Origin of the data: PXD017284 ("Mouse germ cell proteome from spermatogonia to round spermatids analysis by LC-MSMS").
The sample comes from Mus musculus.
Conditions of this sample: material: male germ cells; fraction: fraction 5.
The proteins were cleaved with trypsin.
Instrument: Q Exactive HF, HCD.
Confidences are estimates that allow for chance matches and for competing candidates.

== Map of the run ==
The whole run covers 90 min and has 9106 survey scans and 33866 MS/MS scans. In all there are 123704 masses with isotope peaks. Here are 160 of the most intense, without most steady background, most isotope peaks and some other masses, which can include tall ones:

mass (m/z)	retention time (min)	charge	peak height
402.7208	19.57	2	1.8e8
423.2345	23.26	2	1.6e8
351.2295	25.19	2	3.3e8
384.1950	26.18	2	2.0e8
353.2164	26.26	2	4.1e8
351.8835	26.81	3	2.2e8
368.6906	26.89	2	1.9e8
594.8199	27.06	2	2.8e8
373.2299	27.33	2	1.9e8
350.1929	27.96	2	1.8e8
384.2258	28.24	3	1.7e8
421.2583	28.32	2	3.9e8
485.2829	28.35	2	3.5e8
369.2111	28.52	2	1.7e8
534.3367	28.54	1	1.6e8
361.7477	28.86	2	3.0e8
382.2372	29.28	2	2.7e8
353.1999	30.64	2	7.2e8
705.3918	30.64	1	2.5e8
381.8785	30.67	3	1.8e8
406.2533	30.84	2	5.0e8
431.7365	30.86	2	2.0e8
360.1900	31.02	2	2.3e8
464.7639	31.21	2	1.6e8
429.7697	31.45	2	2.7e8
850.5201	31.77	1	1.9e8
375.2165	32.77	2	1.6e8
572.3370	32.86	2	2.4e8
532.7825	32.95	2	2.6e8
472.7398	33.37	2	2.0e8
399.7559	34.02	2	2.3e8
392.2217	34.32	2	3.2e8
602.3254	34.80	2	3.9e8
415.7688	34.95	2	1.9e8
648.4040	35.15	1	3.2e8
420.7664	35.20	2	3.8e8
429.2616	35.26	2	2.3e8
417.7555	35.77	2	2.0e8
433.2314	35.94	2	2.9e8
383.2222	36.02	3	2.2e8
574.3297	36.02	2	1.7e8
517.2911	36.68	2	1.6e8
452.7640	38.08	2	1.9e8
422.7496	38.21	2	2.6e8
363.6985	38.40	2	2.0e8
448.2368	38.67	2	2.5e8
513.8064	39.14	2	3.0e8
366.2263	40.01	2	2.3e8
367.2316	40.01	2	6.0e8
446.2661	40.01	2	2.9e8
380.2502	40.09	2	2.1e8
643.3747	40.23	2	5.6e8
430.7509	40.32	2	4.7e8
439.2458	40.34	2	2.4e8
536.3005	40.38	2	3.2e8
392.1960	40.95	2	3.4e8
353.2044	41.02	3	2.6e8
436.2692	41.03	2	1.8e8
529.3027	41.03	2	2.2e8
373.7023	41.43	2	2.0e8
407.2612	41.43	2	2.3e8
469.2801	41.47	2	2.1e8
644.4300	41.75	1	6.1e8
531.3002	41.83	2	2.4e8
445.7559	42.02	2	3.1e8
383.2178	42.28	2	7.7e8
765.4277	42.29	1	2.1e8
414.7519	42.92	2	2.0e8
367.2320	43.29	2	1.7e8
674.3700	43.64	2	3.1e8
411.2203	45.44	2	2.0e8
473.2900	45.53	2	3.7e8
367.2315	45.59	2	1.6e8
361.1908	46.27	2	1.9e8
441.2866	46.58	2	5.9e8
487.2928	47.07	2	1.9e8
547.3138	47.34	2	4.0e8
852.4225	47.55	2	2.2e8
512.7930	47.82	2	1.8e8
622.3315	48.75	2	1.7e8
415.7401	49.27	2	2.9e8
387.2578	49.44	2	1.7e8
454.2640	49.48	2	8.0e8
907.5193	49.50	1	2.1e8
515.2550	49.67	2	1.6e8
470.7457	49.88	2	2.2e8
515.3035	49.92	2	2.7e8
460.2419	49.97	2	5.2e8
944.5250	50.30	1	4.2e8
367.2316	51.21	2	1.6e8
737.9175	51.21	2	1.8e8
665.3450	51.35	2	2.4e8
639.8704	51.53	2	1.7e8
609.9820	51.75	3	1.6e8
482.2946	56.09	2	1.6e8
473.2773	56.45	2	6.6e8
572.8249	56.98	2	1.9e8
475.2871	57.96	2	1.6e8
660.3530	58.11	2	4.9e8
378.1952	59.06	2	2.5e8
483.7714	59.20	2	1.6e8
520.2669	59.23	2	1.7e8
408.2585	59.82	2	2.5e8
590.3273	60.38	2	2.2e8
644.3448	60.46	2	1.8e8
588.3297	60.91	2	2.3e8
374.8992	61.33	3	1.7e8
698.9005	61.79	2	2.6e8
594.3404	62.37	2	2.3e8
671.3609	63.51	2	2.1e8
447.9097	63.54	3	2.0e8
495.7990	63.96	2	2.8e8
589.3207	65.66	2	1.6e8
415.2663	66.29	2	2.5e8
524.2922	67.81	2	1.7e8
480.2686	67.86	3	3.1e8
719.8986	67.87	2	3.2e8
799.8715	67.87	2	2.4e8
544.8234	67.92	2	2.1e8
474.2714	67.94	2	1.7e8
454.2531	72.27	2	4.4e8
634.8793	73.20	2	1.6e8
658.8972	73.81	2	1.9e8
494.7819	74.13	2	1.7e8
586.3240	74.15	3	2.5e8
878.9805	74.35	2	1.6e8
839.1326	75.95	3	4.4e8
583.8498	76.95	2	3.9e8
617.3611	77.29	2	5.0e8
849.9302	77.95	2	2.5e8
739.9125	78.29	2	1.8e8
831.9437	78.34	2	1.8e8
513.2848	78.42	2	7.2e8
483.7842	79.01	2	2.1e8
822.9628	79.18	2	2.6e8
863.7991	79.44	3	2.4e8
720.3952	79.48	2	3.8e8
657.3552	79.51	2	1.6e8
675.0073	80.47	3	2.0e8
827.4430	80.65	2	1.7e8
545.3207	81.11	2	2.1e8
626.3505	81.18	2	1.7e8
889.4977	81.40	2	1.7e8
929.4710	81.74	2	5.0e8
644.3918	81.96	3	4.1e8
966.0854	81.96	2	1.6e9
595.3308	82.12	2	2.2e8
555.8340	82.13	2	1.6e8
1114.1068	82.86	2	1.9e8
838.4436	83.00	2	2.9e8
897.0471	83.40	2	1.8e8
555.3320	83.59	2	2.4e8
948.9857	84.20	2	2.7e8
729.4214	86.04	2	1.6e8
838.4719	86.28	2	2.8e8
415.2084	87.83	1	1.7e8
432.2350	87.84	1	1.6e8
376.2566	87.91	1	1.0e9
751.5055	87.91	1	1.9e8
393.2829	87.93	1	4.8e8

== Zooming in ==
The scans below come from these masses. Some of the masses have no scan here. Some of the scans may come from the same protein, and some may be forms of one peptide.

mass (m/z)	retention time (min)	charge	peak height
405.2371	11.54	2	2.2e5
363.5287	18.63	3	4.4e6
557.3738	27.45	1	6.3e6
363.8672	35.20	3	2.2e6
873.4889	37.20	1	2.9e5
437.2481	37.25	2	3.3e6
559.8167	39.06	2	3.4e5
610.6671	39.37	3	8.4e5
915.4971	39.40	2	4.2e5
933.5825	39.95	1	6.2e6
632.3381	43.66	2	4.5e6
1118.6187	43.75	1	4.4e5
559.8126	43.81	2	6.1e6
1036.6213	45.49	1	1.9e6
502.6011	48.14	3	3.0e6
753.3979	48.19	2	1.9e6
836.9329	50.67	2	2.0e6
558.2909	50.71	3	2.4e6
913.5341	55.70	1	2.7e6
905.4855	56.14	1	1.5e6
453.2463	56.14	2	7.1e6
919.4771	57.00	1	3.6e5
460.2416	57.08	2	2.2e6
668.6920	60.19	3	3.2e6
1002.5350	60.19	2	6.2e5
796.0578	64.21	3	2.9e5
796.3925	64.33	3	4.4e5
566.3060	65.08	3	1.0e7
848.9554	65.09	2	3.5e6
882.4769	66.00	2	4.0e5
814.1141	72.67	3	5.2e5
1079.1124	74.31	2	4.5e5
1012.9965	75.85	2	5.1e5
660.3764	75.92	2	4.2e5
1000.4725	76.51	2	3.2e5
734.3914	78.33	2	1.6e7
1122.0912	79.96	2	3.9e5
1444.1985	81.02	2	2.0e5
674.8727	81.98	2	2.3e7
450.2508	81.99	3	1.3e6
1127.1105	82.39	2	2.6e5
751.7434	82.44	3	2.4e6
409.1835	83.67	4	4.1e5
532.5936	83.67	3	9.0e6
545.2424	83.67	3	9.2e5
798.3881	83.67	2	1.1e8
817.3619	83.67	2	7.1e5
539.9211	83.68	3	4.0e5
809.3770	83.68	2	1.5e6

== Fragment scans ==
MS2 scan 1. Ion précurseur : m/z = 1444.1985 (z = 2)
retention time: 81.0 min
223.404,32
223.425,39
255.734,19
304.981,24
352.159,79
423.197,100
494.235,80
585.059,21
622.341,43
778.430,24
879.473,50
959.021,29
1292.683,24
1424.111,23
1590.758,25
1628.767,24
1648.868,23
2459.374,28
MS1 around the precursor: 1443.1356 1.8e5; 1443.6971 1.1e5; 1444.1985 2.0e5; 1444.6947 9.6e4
Fragment ions: b4+ (423.197) | b5+ (494.235) | b3+ (352.159) | y9+ (879.473) | y6+ (622.341) | y8+ (778.430) | y13+ (1292.683)
Leading candidate: DVHAASSPGTGGAAASWAGWAVTGVSSLTSK with an M+1 precursor
Chance of being right: 0.60
Lower-ranked matches: none close

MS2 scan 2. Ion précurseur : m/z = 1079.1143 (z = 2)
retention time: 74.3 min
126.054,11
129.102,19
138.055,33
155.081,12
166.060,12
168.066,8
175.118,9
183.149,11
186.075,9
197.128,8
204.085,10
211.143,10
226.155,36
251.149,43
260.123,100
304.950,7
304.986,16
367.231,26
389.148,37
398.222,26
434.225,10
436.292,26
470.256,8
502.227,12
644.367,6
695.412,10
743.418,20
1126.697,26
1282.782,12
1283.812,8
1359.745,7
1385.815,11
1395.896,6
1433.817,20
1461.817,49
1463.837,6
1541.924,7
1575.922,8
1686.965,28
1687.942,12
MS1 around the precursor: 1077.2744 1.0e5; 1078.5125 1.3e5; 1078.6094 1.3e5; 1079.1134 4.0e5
Fragment ions: y3+ (260.123) | b13+ (1461.817) | b3+ (389.148) | b15+ (1686.965) | internal PKPI (436.292) | internal LGVP (367.231) | a13+ (1433.817) | b4+ (502.227) | y13+ (1385.815) | y7+ (695.412) | y5+ (470.256) | y15+ (1541.924)
Leading candidate: LC[Carbamidomethyl]DLLGVPRPQLVPKPIPGS with an M+1 precursor
Chance of being right: 0.80
Lower-ranked matches: none close

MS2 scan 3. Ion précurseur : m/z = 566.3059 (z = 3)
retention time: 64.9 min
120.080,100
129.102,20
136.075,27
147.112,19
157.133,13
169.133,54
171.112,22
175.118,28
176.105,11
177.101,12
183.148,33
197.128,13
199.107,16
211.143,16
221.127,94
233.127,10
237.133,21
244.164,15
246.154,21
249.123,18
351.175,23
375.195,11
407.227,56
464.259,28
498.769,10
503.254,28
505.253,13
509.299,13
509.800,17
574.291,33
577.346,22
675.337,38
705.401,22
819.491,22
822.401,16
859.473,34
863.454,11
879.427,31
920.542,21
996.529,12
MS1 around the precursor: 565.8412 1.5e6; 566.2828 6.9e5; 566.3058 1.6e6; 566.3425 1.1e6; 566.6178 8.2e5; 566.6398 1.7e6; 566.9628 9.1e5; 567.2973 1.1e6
Fragment ions: F immonium (120.080) | internal FT-CO (221.127) | y6+ (675.337) | y5+ (574.291) | y8+ (879.427) | y4+ (503.254) | b4+ (464.259) | y1+ (175.118) | b3+ (351.175) | internal LG (171.112) | b5+ (577.346) | b6+ (705.401) | y2+ (246.154) | b2+ (237.133) | internal FT (249.123) | y7+ (822.401) | y3+ (375.195)
Leading candidate: VHNLLQLGFTAQEAR
Chance of being right: 0.99
Lower-ranked matches: none close

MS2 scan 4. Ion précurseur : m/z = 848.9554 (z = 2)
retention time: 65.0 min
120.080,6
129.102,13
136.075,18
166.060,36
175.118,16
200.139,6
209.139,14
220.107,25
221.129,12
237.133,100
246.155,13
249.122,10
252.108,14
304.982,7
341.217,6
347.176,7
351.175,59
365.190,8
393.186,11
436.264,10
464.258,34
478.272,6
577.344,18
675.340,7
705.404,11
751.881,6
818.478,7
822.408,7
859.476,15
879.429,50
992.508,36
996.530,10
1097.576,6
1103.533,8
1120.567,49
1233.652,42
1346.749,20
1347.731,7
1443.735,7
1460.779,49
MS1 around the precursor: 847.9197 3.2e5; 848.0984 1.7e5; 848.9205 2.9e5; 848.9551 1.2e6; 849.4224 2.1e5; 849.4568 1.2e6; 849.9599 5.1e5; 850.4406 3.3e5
The same neutral mass as scan 3, at another charge and at about the same time. Shared peaks include that scan's b4+, b5+, b6+, y1+, y2+, y6+, y7+ and y8+.
Fragment ions: b2+ (237.133) | b3+ (351.175) | y8+ (879.429) | y10+ (1120.567) | y13+ (1460.779) | y11+ (1233.652) | y9+ (992.508) | b4+ (464.258) | y12+ (1346.749) | b5+ (577.344) | y1+ (175.118) | internal HN (252.108) | a2+ (209.139) | y2+ (246.155) | internal FT-CO (221.129) | b6+ (705.404) | internal FT (249.122) | a4+ (436.264) | internal HNL (365.190) | y10-NH3+ (1103.533) | y6+ (675.340) | y7+ (822.408) | b7+ (818.478) | F immonium (120.080) | internal HNLL (478.272) | internal NLL (341.217)
Leading candidate: VHNLLQLGFTAQEAR
Chance of being right: 0.99
Lower-ranked matches: none close

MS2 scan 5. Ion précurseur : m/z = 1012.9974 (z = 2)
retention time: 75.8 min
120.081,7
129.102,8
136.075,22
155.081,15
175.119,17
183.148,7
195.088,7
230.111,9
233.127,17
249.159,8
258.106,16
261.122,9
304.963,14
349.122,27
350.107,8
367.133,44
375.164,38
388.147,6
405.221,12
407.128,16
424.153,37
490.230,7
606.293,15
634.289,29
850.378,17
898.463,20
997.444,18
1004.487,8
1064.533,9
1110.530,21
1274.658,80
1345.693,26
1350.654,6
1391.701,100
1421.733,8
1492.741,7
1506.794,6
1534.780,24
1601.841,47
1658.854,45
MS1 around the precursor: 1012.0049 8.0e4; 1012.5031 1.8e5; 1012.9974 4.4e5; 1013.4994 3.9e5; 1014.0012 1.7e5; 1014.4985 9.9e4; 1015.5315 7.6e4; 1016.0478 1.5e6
Fragment ions: y13+ (1391.701) | y15+ (1601.841) | y16+ (1658.854) | b3+ (367.133) | b4+ (424.153) | b6+ (634.289) | b3-H2O+ (349.122) | y10+ (1110.530) | y17++ (898.463) | y9+ (997.444) | y8+ (850.378) | y1+ (175.119) | b4-NH3+ (407.128) | a6+ (606.293) | internal GP (155.081) | internal HGPL (405.221) | b3-NH3+ (350.107) | p-NH3++ (1004.487) | F immonium (120.081) | internal HG (195.088)
Leading candidate: DNHGPLPALLFSC[Carbamidomethyl]QSGVGR
Chance of being right: 0.90
Lower-ranked matches: none close

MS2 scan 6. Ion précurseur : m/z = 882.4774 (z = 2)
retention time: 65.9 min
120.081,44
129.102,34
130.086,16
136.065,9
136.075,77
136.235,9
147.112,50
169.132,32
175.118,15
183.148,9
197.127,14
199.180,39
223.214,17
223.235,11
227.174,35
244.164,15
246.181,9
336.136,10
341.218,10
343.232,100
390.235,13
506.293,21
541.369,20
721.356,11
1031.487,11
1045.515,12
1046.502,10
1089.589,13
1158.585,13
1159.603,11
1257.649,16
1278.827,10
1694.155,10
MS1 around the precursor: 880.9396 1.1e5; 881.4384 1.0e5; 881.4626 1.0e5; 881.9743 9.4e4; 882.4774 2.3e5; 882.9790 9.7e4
Fragment ions: y3+ (343.232) | Y immonium (136.075) | y1+ (147.112) | F immonium (120.081) | a2+ (199.180) | b2+ (227.174) | y1-H2O+ (129.102) | internal PV-CO (169.132) | y4+ (506.293) | b10+ (1257.649) | y1-NH3+ (130.086) | internal PV (197.127) | y9+ (1089.589) | b9+ (1158.585) | b3+ (390.235) | b8+ (1045.515) | internal QLV (341.218) | y2+ (246.181)
Leading candidate: ILYFHENQLVYPVK with an M+1 precursor
Chance of being right: 0.99
Lower-ranked matches: none close

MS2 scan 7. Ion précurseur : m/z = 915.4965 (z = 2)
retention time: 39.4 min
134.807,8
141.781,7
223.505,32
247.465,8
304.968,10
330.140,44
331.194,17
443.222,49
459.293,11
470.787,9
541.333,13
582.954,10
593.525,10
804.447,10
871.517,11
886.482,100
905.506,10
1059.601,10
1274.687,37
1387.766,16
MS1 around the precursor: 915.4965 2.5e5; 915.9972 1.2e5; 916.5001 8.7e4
Fragment ions: b4+ (443.222) | b3+ (330.140) | y12+ (1274.687) | y3+ (331.194) | y13+ (1387.766) | internal PLTTK (541.333) | y4+ (459.293) | y8+ (871.517) | y10+ (1059.601)
Leading candidate: NSQLLSQSTPLTTKPSK
Chance of being right: 0.90
Lower-ranked matches: none close

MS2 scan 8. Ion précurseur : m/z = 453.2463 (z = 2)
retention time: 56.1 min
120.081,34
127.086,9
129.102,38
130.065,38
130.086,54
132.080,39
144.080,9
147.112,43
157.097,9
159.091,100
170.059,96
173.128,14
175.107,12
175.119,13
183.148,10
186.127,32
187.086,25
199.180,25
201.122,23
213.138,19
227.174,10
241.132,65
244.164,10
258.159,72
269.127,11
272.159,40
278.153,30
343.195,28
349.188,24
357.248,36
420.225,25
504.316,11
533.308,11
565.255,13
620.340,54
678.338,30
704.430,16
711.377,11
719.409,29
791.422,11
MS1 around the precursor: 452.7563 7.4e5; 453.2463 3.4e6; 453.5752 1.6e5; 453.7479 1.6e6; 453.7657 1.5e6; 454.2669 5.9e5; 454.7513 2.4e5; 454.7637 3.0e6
Fragment ions: W immonium (159.091) | a2+ (258.159) | y6+ (620.340) | y1-NH3+ (130.086) | y1+ (147.112) | internal SLA (272.159) | y1-H2O+ (129.102) | y2+ (278.153) | y7+ (719.409) | internal SLAA (343.195) | y4+ (420.225) | y3+ (349.188) | y5+ (533.308)
Leading candidate: WVSLAAMK
Chance of being right: 0.99
Lower-ranked matches: none close

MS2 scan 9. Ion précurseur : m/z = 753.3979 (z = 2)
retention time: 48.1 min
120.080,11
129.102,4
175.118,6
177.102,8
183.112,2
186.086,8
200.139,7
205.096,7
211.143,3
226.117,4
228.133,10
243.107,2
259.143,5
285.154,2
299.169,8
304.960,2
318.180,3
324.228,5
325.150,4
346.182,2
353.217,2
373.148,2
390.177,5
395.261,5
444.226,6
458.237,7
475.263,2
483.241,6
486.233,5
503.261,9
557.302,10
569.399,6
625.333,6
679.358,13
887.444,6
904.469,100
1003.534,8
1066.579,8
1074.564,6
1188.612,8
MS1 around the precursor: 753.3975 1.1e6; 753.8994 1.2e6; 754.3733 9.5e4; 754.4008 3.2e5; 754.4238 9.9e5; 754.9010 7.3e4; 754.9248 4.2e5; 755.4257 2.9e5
Fragment ions: y8+ (904.469) | y6+ (679.358) | F immonium (120.080) | internal LN (228.133) | b5+ (503.261) | y9+ (1003.534) | internal LNA (299.169) | a2+ (177.102) | y11+ (1188.612) | internal NA (186.086) | b2+ (205.096) | internal LN-CO (200.139) | y8-NH3+ (887.444) | y4+ (483.241) | y8-NH3++ (444.226) | y1+ (175.118) | y10+ (1074.564) | b5-NH3+ (486.233) | internal PQ (226.117) | b3+ (318.180) | a5+ (475.263) | y3+ (346.182) | internal NAV (285.154)
Leading candidate: GFLNAVPQPVHGNR
Chance of being right: 0.99
Lower-ranked matches: none close

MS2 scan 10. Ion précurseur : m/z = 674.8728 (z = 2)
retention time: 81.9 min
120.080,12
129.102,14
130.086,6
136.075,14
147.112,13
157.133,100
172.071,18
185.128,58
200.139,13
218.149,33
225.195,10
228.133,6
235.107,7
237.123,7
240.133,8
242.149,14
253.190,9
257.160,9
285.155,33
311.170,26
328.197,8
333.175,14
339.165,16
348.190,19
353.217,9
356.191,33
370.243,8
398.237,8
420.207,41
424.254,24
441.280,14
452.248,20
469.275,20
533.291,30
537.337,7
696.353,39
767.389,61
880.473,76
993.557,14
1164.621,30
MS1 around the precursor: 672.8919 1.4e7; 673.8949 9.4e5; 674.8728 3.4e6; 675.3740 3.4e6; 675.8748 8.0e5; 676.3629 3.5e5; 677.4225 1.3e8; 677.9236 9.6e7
Fragment ions: a2+ (157.133) | y8+ (880.473) | y7+ (767.389) | b2+ (185.128) | y4+ (420.207) | y6+ (696.353) | internal LGN (285.155) | y2+ (218.149) | b4+ (356.191) | y11+ (1164.621) | y5+ (533.291) | b5+ (469.275) | b5-NH3+ (452.248) | internal LAY (348.190) | internal GN (172.071) | b4-NH3+ (339.165) | y9+ (993.557) | Y immonium (136.075) | y1-H2O+ (129.102) | y3+ (333.175) | b3+ (242.149) | a5+ (441.280) | y1+ (147.112) | y2-H2O+ (200.139) | a4+ (328.197) | internal LGNI (398.237) | internal AY (235.107) | y1-NH3+ (130.086) | internal NI (228.133)
Leading candidate: ALGNILAYLSDAK
Chance of being right: 0.99
Lower-ranked matches: none close

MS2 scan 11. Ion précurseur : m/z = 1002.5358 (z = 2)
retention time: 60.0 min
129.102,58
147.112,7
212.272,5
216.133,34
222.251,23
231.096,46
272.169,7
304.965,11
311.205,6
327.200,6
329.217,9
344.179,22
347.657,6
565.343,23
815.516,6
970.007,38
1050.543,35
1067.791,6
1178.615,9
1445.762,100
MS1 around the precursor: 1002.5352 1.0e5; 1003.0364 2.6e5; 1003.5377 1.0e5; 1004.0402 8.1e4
Fragment ions: y13+ (1445.762) | b2+ (231.096) | y9+ (1050.543) | internal SK (216.133) | y5+ (565.343) | b3+ (344.179) | y10+ (1178.615) | internal LSK (329.217) | y2+ (272.169) | internal LSK-H2O (311.205)
Leading candidate: TELSKPVAQPWMAPPVPR
Chance of being right: 0.90
Lower-ranked matches: none close

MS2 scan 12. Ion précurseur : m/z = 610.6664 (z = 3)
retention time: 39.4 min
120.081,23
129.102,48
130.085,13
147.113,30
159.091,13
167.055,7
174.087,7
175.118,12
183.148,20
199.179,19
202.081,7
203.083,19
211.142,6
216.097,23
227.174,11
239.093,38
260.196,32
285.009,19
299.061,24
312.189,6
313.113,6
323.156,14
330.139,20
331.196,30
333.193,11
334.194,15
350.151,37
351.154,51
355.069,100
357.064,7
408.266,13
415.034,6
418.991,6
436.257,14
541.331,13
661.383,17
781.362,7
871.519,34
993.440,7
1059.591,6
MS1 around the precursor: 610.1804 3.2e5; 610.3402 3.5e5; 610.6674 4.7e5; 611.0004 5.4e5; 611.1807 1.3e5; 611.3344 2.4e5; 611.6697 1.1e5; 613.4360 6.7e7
The same neutral mass as scan 7, in a different charge state and at about the same time. The peaks in common include scan 7's b3+, y3+, y8+ and y10+.
Fragment ions: y1-H2O+ (129.102) | y8+ (871.519) | y3+ (331.196) | y1+ (147.113) | b3+ (330.139) | y6+ (661.383) | y1-NH3+ (130.085) | internal PLTTK (541.331) | a2+ (174.087) | b2+ (202.081) | b3-NH3+ (313.113) | y10+ (1059.591) | internal TPL (312.189)
Leading candidate: NSQLLSQSTPLTTKPSK
Chance of being right: 0.90
Lower-ranked matches: none close

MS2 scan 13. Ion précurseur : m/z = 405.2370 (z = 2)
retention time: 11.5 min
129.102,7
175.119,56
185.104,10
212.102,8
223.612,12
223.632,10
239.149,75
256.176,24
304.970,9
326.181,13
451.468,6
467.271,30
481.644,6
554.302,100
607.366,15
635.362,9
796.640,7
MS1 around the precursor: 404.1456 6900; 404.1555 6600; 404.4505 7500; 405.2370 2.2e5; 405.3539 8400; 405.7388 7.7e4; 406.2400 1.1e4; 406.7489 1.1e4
Fragment ions: y5+ (554.302) | b2-NH3+ (239.149) | y1+ (175.119) | b4+ (467.271) | b2+ (256.176) | a6+ (607.366) | y3-NH3+ (326.181) | b6+ (635.362) | internal PN (212.102)
Leading candidate: VRPNPAR
Chance of being right: 0.85
Lower-ranked matches: none close

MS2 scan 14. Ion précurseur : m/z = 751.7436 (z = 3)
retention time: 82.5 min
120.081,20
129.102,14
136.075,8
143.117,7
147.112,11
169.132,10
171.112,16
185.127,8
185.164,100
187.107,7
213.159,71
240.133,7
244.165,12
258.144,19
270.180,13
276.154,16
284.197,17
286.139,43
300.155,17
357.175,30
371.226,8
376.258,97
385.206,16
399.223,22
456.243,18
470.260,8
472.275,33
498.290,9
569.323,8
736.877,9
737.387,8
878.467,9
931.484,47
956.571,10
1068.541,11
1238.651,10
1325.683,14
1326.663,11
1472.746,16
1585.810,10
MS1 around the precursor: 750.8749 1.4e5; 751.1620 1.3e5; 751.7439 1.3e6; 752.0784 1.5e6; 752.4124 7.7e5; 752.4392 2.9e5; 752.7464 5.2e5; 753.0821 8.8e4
Fragment ions: a2+ (185.164) | b2+ (213.159) | y8+ (931.484) | internal ADV (286.139) | y4+ (472.275) | internal ADVA (357.175) | b4+ (399.223) | F immonium (120.081) | y2-H2O+ (258.144) | internal LAD (300.155) | b3+ (284.197) | internal VA (171.112) | y2+ (276.154) | y13+ (1472.746) | internal DVAV (385.206) | y12+ (1325.683) | y1-H2O+ (129.102) | internal VAV (270.180) | y9+ (1068.541) | y1+ (147.112) | y11+ (1238.651) | y16++ (878.467) | b5+ (498.290) | y13++ (736.877) | internal LA (185.127) | a4+ (371.226) | b6+ (569.323) | internal VA-CO (143.117)
Leading candidate: VLADVAVIFSGLHPTNFPVEK
Chance of being right: 0.99
Lower-ranked matches: none close

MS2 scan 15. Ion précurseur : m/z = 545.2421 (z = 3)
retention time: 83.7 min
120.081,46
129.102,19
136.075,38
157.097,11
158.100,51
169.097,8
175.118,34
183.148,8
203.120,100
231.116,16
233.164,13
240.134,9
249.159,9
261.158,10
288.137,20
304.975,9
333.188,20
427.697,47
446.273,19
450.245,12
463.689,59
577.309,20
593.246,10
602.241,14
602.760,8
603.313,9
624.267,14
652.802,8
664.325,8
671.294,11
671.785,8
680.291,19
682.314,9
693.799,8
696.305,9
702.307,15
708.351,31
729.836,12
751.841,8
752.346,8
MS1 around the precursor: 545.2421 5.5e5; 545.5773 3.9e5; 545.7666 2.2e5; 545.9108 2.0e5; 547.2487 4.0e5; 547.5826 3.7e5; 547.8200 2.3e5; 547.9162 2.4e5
Fragment ions: a2+ (203.120) | F immonium (120.081) | y1+ (175.118) | y6+ (708.351) | y3+ (333.188) | y5+ (577.309) | b3+ (288.137) | y4+ (446.273) | internal VG-CO (129.102) | b2+ (231.116) | y13++ (702.307) | y11++ (624.267) | internal VG (157.097) | internal PAA (240.134) | y13-NH3++ (693.799) | internal PA (169.097) | y14++ isotope (752.346) | y14++ (751.841)
Leading candidate: MVGVPAAFDMMLTGR + a calcium ion in place of two protons (+37.947 Da) (site open)
Chance of being right: 0.90
Lower-ranked matches: none close

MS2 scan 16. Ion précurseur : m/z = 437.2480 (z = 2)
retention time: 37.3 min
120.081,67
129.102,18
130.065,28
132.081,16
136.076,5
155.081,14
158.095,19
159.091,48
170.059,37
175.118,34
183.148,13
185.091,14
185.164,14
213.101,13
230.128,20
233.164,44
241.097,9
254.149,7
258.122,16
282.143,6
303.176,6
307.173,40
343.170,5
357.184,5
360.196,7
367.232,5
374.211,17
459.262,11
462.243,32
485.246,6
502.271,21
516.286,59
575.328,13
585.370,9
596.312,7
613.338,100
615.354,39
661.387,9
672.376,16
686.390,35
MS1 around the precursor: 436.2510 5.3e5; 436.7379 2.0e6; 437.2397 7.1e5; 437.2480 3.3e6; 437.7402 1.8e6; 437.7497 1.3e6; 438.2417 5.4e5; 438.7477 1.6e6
Fragment ions: y6+ (613.338) | F immonium (120.081) | y5+ (516.286) | a2+ (233.164) | y6++ (307.173) | y1+ (175.118) | internal PG (155.081) | y4+ (459.262) | y3+ (360.196) | internal PGV (254.149) | y6-NH3+ (596.312) | y3-NH3+ (343.170)
Leading candidate: IFPGVNAR
Chance of being right: 0.99
Lower-ranked matches: none close

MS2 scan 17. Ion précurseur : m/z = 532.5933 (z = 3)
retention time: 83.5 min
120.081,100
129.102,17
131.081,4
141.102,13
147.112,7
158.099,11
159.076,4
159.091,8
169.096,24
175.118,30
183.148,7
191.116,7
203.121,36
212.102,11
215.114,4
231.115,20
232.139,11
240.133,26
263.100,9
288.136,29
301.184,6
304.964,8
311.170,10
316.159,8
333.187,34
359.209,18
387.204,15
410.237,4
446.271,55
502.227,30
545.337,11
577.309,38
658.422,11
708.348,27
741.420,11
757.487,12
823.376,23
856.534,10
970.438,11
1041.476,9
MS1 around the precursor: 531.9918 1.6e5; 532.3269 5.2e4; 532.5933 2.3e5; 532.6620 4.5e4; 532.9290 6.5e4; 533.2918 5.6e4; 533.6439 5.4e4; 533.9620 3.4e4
Against scan 15, this peptide measures about 37.95 Da lighter. Recurring here: scan 15's b2+, b3+, y1+, y3+, y4+, y5+ and y6+.
Fragment ions: F immonium (120.081) | y4+ (446.271) | y5+ (577.309) | a2+ (203.121) | y3+ (333.187) | y1+ (175.118) | internal PAAFD (502.227) | b3+ (288.136) | y6+ (708.348) | internal PAA (240.133) | internal PA (169.096) | y7+ (823.376) | b2+ (231.115) | a4+ (359.209) | b4+ (387.204) | internal PA-CO (141.102) | y2+ (232.139) | y8+ (970.438) | internal FD (263.100) | y9+ (1041.476) | y3-NH3+ (316.159) | y2-NH3+ (215.114) | internal TG-CO (131.081) | internal TG (159.076)
Leading candidate: MVGVPAAFDMMLTGR
Chance of being right: 0.99
Lower-ranked matches: none close

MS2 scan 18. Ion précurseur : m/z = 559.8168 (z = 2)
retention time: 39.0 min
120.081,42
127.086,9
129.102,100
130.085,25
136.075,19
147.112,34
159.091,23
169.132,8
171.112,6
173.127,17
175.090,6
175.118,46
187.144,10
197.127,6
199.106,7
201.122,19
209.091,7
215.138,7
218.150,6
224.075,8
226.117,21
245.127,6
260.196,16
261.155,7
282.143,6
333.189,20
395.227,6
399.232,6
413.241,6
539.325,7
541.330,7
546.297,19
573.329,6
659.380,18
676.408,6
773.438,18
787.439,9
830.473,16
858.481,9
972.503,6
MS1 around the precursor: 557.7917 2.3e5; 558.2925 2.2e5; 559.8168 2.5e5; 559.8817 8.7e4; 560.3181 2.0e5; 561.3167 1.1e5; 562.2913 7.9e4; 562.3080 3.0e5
Fragment ions: y1-H2O+ (129.102) | F immonium (120.081) | y1+ (147.112) | y1-NH3+ (130.085) | b4+ (546.297) | b5+ (659.380) | b7+ (858.481) | b6+ (787.439) | y2+ (261.155) | b8+ (972.503) | b3+ (399.232) | y5+ (573.329)
Leading candidate: RLEFLQANK
Chance of being right: 0.99
Lower-ranked matches: none close

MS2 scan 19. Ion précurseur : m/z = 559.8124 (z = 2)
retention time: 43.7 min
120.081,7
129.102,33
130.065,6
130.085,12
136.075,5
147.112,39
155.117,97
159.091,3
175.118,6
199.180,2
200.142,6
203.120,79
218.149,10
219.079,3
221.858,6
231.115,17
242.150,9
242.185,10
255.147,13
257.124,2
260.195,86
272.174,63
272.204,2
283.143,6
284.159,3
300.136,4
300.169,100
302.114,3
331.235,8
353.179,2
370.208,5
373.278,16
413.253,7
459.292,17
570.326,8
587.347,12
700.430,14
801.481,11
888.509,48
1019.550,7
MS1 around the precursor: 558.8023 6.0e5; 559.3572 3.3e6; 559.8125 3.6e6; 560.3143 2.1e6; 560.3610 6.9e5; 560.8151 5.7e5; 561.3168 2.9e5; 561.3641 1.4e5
Fragment ions: a2+ (203.120) | y9+ (888.509) | y1+ (147.112) | y1-H2O+ (129.102) | y5+ (459.292) | b2+ (231.115) | y7+ (700.430) | y6+ (587.347) | y1-NH3+ (130.085) | y8+ (801.481) | y2+ (218.149) | internal GAL (242.150) | y6-NH3+ (570.326) | y3+ (331.235) | y10+ (1019.550) | internal LQGA (370.208) | b3-H2O+ (300.136) | internal QGA (257.124)
Leading candidate: VMSTLQGALAK
Chance of being right: 0.99
Lower-ranked matches: none close

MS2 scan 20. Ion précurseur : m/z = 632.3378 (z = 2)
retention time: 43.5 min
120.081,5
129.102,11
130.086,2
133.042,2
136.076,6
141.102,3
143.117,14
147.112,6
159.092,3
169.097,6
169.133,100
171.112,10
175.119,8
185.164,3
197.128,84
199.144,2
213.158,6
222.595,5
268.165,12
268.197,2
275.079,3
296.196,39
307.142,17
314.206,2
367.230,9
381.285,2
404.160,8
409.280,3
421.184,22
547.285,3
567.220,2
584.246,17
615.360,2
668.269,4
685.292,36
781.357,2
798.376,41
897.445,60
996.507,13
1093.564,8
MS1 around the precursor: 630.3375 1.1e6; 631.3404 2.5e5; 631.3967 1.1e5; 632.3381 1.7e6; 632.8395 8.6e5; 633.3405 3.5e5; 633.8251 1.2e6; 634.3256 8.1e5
Fragment ions: internal PV-CO (169.133) | internal PV (197.128) | y7+ (897.445) | y6+ (798.376) | internal PVV (296.196) | y5+ (685.292) | y3+ (421.184) | y4+ (584.246) | y2+ (307.142) | a2+ (143.117) | y8+ (996.507) | b3+ (268.165) | y1-H2O+ (129.102) | b2+ (171.112) | b4+ (367.230) | y9+ (1093.564) | y3-NH3+ (404.160) | Y immonium (136.076) | internal AP (169.097) | internal VI (213.158) | y1+ (147.112) | y5-NH3+ (668.269) | internal PVVI (409.280) | internal AP-CO (141.102) | internal VI-CO (185.164) | internal NC[Carbamidomethyl] (275.079) | y9++ (547.285) | y6-NH3+ (781.357) | y4-NH3+ (567.220) | y1-NH3+ (130.086) | internal VV (199.144) | C(cam) immonium (133.042) | internal VIT (314.206)
Leading candidate: VAPVVITYNC[Carbamidomethyl]K
Chance of being right: 0.99
Lower-ranked matches: none close

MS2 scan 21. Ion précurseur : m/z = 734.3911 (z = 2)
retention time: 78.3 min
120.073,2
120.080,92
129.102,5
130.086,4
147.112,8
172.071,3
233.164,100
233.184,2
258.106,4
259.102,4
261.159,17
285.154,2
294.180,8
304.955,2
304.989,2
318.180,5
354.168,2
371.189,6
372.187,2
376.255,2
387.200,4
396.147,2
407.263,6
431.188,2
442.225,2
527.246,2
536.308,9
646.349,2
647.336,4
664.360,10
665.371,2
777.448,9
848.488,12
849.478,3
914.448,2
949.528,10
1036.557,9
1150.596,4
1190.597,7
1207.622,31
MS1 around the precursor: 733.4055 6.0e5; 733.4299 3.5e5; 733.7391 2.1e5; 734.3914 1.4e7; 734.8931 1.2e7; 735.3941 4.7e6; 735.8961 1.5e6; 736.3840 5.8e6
Fragment ions: a2+ (233.164) | F immonium (120.080) | y11+ (1207.622) | b2+ (261.159) | y7+ (848.488) | y5+ (664.360) | y8+ (949.528) | y6+ (777.448) | y4+ (536.308) | y9+ (1036.557) | y1+ (147.112) | y2+ (294.180) | y11-NH3+ (1190.597) | internal IQE (371.189) | y3+ (407.263) | b3+ (318.180) | y1-H2O+ (129.102) | y5-NH3+ (647.336) | y10+ (1150.596) | internal GNS (259.102) | internal QE (258.106) | y1-NH3+ (130.086) | internal GN (172.071) | internal AIQE (442.225) | y5-H2O+ (646.349) | internal IGN (285.154) | internal IGNS (372.187)
Leading candidate: FIGNSTAIQELFK
Chance of being right: 0.99
Lower-ranked matches: none close

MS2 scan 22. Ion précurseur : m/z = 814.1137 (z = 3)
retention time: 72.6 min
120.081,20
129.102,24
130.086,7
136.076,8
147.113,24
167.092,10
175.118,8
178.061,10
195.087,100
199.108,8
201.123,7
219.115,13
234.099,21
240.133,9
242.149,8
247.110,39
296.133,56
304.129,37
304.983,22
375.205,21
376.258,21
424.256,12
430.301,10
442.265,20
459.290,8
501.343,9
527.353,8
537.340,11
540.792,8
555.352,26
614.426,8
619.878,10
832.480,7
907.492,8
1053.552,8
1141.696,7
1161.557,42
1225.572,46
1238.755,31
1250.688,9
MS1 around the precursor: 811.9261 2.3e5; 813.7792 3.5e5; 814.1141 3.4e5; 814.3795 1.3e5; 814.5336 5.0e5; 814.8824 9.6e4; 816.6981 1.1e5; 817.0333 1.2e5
Fragment ions: b2+ (195.087) | b3+ (296.133) | y11+ (1238.755) | y5-NH3+ (555.352) | y1-H2O+ (129.102) | y1+ (147.113) | y4-NH3+ (442.265) | a2+ (167.092) | y11++ (619.878) | y4+ (459.290) | Y immonium (136.076) | internal TP (199.108) | y1-NH3+ (130.086) | y10+ (1141.696) | internal TV (201.123)
Leading candidate: GHTPEGTALTVHPPVLPYIVNVK with an M+1 precursor
Chance of being right: 0.90
Lower-ranked matches: none close

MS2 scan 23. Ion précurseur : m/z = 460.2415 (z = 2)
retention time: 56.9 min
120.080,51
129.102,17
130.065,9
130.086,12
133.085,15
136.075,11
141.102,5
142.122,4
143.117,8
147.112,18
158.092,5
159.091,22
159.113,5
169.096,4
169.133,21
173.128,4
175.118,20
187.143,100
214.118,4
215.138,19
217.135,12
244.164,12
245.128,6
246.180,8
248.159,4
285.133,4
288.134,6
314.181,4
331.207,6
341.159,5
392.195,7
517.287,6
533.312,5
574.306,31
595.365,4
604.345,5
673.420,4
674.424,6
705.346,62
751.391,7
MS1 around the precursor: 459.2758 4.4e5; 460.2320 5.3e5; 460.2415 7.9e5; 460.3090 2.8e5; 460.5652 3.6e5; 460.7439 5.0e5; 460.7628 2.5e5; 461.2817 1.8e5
Fragment ions: a2+ (187.143) | y6+ (705.346) | y5+ (574.306) | W immonium (159.091) | y1+ (175.118) | b2+ (215.138) | y3+ (331.207) | y4+ (517.287) | y1-NH3+ (158.092) | y3-NH3+ (314.181)
Leading candidate: TLMGWGVR
Chance of being right: 0.99
Lower-ranked matches: none close

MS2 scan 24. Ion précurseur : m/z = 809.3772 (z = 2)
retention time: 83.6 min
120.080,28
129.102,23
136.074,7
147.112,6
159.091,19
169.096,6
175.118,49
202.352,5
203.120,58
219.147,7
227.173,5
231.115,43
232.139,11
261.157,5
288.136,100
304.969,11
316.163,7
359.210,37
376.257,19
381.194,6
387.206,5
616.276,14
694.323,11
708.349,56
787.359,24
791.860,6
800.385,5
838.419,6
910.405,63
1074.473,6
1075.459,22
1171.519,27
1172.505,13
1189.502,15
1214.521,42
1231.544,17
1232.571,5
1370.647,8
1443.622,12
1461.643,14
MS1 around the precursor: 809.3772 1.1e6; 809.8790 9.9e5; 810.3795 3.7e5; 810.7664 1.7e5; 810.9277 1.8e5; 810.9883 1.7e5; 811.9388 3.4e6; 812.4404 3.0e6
Relative to scan 17, the neutral mass is about 21.98 Da heavier. Recurring here: that scan's b2+, b3+, b4+, y1+, y2+ and y6+.
Fragment ions: b3+ (288.136) | b9+ (910.405) | a2+ (203.120) | y6+ (708.349) | y1+ (175.118) | b2+ (231.115) | y11-NH3+ (1214.521) | a4+ (359.210) | F immonium (120.080) | y11+ (1231.544) | y11++ (616.276) | y13++ (694.323) | y2+ (232.139) | y3-NH3+ (316.163) | internal PA (169.096) | b4+ (387.206)
Leading candidate: MVGVPAAFDMMLTGR, carrying a sodium ion in place of a proton (+21.982 Da) at an undetermined site
Chance of being right: 0.90
Lower-ranked matches: none close

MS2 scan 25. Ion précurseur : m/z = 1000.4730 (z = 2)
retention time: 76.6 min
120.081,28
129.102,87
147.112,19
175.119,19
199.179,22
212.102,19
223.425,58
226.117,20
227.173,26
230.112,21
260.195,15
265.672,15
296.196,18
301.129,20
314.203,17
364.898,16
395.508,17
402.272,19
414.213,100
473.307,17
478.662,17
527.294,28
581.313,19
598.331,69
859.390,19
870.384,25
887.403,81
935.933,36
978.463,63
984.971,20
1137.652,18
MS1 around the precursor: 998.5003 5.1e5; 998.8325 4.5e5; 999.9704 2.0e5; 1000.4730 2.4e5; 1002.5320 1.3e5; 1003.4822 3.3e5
Fragment ions: no ion series assigned
Leading candidate: no reliable match

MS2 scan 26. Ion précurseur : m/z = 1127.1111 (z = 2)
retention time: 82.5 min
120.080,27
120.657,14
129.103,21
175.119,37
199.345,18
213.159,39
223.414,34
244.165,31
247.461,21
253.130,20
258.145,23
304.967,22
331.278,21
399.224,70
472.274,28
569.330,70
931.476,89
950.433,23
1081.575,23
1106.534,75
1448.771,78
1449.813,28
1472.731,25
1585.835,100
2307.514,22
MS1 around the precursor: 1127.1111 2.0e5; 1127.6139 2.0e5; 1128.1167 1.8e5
Same neutral mass as scan 14, in a different charge state and at about the same time. Recurring here: that scan's b2+, b4+, b6+, y4+, y8+ and y13+.
Fragment ions: y14+ (1585.835) | y8+ (931.476) | b4+ (399.224) | b6+ (569.330) | b2+ (213.159) | y4+ (472.274) | F immonium (120.080) | y13+ (1472.731) | y2-H2O+ (258.145) | y1-H2O+ (129.103)
Leading candidate: VLADVAVIFSGLHPTNFPVEK
Chance of being right: 0.90
Lower-ranked matches: none close

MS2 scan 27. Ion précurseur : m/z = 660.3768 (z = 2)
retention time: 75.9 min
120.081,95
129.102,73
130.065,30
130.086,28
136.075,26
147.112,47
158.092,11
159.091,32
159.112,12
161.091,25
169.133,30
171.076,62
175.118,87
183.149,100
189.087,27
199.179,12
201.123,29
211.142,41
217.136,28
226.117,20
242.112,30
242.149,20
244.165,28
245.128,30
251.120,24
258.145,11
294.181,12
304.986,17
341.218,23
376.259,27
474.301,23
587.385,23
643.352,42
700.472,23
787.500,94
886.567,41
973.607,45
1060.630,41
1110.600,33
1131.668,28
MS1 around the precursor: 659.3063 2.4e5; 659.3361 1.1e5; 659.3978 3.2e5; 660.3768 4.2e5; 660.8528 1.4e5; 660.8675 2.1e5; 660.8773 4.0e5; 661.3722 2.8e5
Fragment ions: y7+ (787.500) | y1+ (175.118) | b2-H2O+ (171.076) | y9+ (973.607) | y8+ (886.567) | y10+ (1060.630) | b3-H2O+ (242.112) | y11+ (1131.668) | b2+ (189.087) | a2+ (161.091) | y6+ (700.472) | y5+ (587.385) | y4+ (474.301) | y1-NH3+ (158.092)
Leading candidate: TSASSVSLLSVLR
Chance of being right: 0.99
Lower-ranked matches: none close

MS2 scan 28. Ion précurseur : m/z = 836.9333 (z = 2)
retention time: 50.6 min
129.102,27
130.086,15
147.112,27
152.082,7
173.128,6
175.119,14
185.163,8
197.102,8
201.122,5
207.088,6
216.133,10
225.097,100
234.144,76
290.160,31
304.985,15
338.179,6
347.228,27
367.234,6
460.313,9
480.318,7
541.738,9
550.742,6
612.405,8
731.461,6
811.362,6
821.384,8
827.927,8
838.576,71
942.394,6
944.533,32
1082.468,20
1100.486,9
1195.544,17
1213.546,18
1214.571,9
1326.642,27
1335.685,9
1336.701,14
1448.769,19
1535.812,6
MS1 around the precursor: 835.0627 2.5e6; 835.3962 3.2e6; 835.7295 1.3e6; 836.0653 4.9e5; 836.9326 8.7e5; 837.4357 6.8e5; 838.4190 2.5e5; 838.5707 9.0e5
Fragment ions: b2+ (225.097) | y2+ (234.144) | y1-H2O+ (129.102) | y1+ (147.112) | b15+ (1326.642) | y3+ (347.228) | b13-H2O+ (1082.468) | y16+ (1448.769) | b14+ (1213.546) | b14-H2O+ (1195.544) | y1-NH3+ (130.086) | y2-H2O+ (216.133) | b13-H2O++ (541.738) | b13+ (1100.486) | y15+ (1335.685) | y4+ (460.313) | p-H2O++ (827.927) | a2+ (197.102) | b13++ (550.742) | b10+ (811.362) | b11+ (942.394) | b3+ (338.179) | b2-H2O+ (207.088) | y7+ (731.461) | y17+ (1535.812) | internal SL-CO (173.128) | internal SL (201.122)
Leading candidate: HSLGGGTGSGMGTLLISK
Chance of being right: 0.99
Lower-ranked matches: none close

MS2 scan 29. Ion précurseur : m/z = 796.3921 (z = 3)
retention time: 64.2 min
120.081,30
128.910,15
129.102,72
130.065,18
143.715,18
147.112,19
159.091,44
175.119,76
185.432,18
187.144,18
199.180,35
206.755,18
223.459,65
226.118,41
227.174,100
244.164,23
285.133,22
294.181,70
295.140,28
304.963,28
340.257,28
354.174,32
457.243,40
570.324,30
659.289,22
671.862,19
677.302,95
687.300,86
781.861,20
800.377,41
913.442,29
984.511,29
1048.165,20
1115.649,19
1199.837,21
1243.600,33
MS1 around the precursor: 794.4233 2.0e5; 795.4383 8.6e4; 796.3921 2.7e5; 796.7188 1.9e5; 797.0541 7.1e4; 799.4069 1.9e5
Fragment ions: b6+ (677.302) | y6+ (687.300) | y1+ (175.119) | y7+ (800.377) | y8++ (457.243) | y12+ (1243.600) | internal PQQ (354.174) | F immonium (120.081) | y9+ (984.511) | b2+ (285.133) | b6-H2O+ (659.289)
Leading candidate: HFFSGTPQQLSTAALLSGC[Carbamidomethyl]HAR with an M+1 precursor
Chance of being right: 0.90
Lower-ranked matches: none close

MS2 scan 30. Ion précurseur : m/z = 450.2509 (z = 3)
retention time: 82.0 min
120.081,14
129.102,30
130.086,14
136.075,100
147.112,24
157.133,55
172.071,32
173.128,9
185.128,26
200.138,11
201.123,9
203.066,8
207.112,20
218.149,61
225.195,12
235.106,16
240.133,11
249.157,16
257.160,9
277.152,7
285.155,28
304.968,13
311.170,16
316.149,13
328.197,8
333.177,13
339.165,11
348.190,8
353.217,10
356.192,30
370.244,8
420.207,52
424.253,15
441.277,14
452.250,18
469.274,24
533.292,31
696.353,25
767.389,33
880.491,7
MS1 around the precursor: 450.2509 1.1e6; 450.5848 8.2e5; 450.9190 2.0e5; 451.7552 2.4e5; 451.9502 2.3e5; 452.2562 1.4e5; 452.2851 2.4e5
Same neutral mass as scan 10, in a different charge state and at about the same time. Shared peaks include scan 10's b5+, y1+, y2+, y3+, y4+, y5+, y6+ and y7+.
Fragment ions: Y immonium (136.075) | y2+ (218.149) | a2+ (157.133) | y4+ (420.207) | y7+ (767.389) | internal GN (172.071) | y5+ (533.292) | b4+ (356.192) | y1-H2O+ (129.102) | internal LGN (285.155) | b2+ (185.128) | y6+ (696.353) | y1+ (147.112) | b5+ (469.274) | internal AY-CO (207.112) | b5-NH3+ (452.250) | internal YL-CO (249.157) | internal AY (235.106) | y1-NH3+ (130.086) | a5+ (441.277) | y3+ (333.177) | y3-NH3+ (316.149) | y2-H2O+ (200.138) | b4-NH3+ (339.165) | y2-NH3+ (201.123) | a4+ (328.197) | internal LAY (348.190) | internal SD (203.066) | internal YL (277.152)
Leading candidate: ALGNILAYLSDAK
Chance of being right: 0.99
Lower-ranked matches: none close

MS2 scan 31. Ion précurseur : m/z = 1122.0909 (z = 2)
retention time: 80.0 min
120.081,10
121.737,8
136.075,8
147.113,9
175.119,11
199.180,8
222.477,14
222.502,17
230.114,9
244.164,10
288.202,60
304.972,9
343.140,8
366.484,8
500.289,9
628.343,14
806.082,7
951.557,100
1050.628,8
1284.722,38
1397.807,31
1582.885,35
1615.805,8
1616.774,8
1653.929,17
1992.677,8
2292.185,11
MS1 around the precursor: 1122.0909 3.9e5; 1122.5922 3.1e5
Fragment ions: y8+ (951.557) | y2+ (288.202) | y11+ (1284.722) | y14+ (1582.885) | y12+ (1397.807) | y15+ (1653.929) | y5+ (628.343) | y1+ (175.119) | b2+ (230.114) | y4+ (500.289) | y9+ (1050.628) | Y immonium (136.075)
Leading candidate: TQC[Carbamidomethyl]SLAGQLYAVPLIQPDLR
Chance of being right: 0.99
Lower-ranked matches: none close

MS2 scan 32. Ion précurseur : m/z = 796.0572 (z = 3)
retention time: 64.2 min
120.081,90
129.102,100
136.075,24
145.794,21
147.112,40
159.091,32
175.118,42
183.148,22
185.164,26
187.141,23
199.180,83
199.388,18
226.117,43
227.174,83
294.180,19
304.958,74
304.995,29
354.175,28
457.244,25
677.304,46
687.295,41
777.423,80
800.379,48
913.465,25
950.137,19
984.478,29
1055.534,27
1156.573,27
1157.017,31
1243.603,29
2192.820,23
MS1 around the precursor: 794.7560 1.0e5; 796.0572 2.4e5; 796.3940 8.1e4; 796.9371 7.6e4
Fragment ions: F immonium (120.081) | y7+ (800.379) | b6+ (677.304) | y1+ (175.118) | y6+ (687.295) | y12+ (1243.603) | internal PQQ (354.175) | y11+ (1156.573) | y10+ (1055.534) | y8+ (913.465)
Leading candidate: HFFSGTPQQLSTAALLSGC[Carbamidomethyl]HAR
Chance of being right: 0.90
Lower-ranked matches: none close

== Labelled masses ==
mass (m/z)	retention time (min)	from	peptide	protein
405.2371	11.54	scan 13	VRPNPAR	Scyl1
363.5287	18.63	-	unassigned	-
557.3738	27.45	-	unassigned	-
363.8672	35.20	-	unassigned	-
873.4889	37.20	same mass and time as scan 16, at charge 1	IFPGVNAR	Atg7
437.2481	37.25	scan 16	IFPGVNAR	Atg7
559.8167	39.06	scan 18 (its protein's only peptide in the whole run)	RLEFLQANK	Ppp1r15b (rests on one peptide)
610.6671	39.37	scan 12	NSQLLSQSTPLTTKPSK	Npat
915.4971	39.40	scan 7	NSQLLSQSTPLTTKPSK	Npat
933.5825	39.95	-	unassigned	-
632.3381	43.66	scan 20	VAPVVITYNC[Carbamidomethyl]K	Pald1
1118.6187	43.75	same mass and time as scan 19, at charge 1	VMSTLQGALAK	Bub1b
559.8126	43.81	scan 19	VMSTLQGALAK	Bub1b
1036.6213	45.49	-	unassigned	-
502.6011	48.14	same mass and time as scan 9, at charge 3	GFLNAVPQPVHGNR	Bub1b
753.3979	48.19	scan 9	GFLNAVPQPVHGNR	Bub1b
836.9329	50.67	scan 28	HSLGGGTGSGMGTLLISK	Tubb4b (or a close relative)
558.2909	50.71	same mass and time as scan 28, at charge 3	HSLGGGTGSGMGTLLISK	Tubb4b (or a close relative)
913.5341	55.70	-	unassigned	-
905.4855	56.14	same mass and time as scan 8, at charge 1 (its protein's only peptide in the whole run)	WVSLAAMK	Otulin (rests on one peptide)
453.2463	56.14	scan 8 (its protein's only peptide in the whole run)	WVSLAAMK	Otulin (rests on one peptide)
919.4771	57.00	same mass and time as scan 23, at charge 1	TLMGWGVR	Atg7
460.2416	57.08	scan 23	TLMGWGVR	Atg7
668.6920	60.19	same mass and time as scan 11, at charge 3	TELSKPVAQPWMAPPVPR	Bub1b
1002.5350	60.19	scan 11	TELSKPVAQPWMAPPVPR	Bub1b
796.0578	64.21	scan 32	HFFSGTPQQLSTAALLSGC[Carbamidomethyl]HAR	Polg2
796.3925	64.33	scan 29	HFFSGTPQQLSTAALLSGC[Carbamidomethyl]HAR with an M+1 precursor	Polg2
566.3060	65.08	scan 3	VHNLLQLGFTAQEAR	Nub1
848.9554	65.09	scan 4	VHNLLQLGFTAQEAR	Nub1
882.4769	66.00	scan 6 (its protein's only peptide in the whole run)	ILYFHENQLVYPVK with an M+1 precursor	Gtdc1 (rests on one peptide)
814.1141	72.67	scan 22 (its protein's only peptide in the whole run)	GHTPEGTALTVHPPVLPYIVNVK with an M+1 precursor	Noa1 (rests on one peptide)
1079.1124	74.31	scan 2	LC[Carbamidomethyl]DLLGVPRPQLVPKPIPGS with an M+1 precursor (uncertain)	Tbcd, if the peptide is right
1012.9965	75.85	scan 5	DNHGPLPALLFSC[Carbamidomethyl]QSGVGR	Pald1
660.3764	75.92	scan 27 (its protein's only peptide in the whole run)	TSASSVSLLSVLR	Ambra1 (rests on one peptide)
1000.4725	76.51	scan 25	unassigned	-
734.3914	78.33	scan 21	FIGNSTAIQELFK	Tubb4b (or a close relative)
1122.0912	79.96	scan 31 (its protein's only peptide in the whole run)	TQC[Carbamidomethyl]SLAGQLYAVPLIQPDLR	Washc1 (rests on one peptide)
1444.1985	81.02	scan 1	DVHAASSPGTGGAAASWAGWAVTGVSSLTSK with an M+1 precursor (uncertain)	Scyl1, if the peptide is right
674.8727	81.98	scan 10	ALGNILAYLSDAK	Pald1
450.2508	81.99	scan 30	ALGNILAYLSDAK	Pald1
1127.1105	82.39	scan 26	VLADVAVIFSGLHPTNFPVEK	Ctdp1
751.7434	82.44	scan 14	VLADVAVIFSGLHPTNFPVEK	Ctdp1
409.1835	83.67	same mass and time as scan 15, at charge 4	MVGVPAAFDMMLTGR plus a calcium ion in place of two protons (+37.947 Da), site not determined	Hadha
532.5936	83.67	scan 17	MVGVPAAFDMMLTGR	Hadha
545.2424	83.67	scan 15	MVGVPAAFDMMLTGR + a calcium ion in place of two protons (+37.947 Da) (site open)	Hadha
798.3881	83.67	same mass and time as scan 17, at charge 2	MVGVPAAFDMMLTGR	Hadha
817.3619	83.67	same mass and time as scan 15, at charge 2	MVGVPAAFDMMLTGR with a calcium ion in place of two protons (+37.947 Da); the site is not settled	Hadha
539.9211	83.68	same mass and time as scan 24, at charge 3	MVGVPAAFDMMLTGR + a sodium ion in place of a proton (+21.982 Da) (site open)	Hadha
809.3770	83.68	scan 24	MVGVPAAFDMMLTGR with a sodium ion in place of a proton (+21.982 Da); the site is not settled	Hadha

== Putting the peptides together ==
- Scans 5, 10, 20 and 30: 3 peptides of Paladin (Pald1, P70261). These scans cover residues 59-69, 303-321 and 527-539 of its 859 residues.
- Scans 9, 11 and 19: 3 peptides of Mitotic checkpoint serine/threonine-protein kinase BUB1 beta (Bub1b, Q9Z1S0). These scans cover residues 30-40, 250-263 and 278-295 of its 1052 residues.
- Scans 16 and 23: 2 peptides of Ubiquitin-like modifier-activating enzyme ATG7 (Atg7, Q9D906). These scans cover residues 369-376 and 420-427 of its 698 residues.
- Scans 21 and 28: 2 peptides of Tubulin beta-4B chain (Tubb4b, P68372). These scans cover residues 137-154 and 367-379 of its 445 residues. Each could also come from a close relative.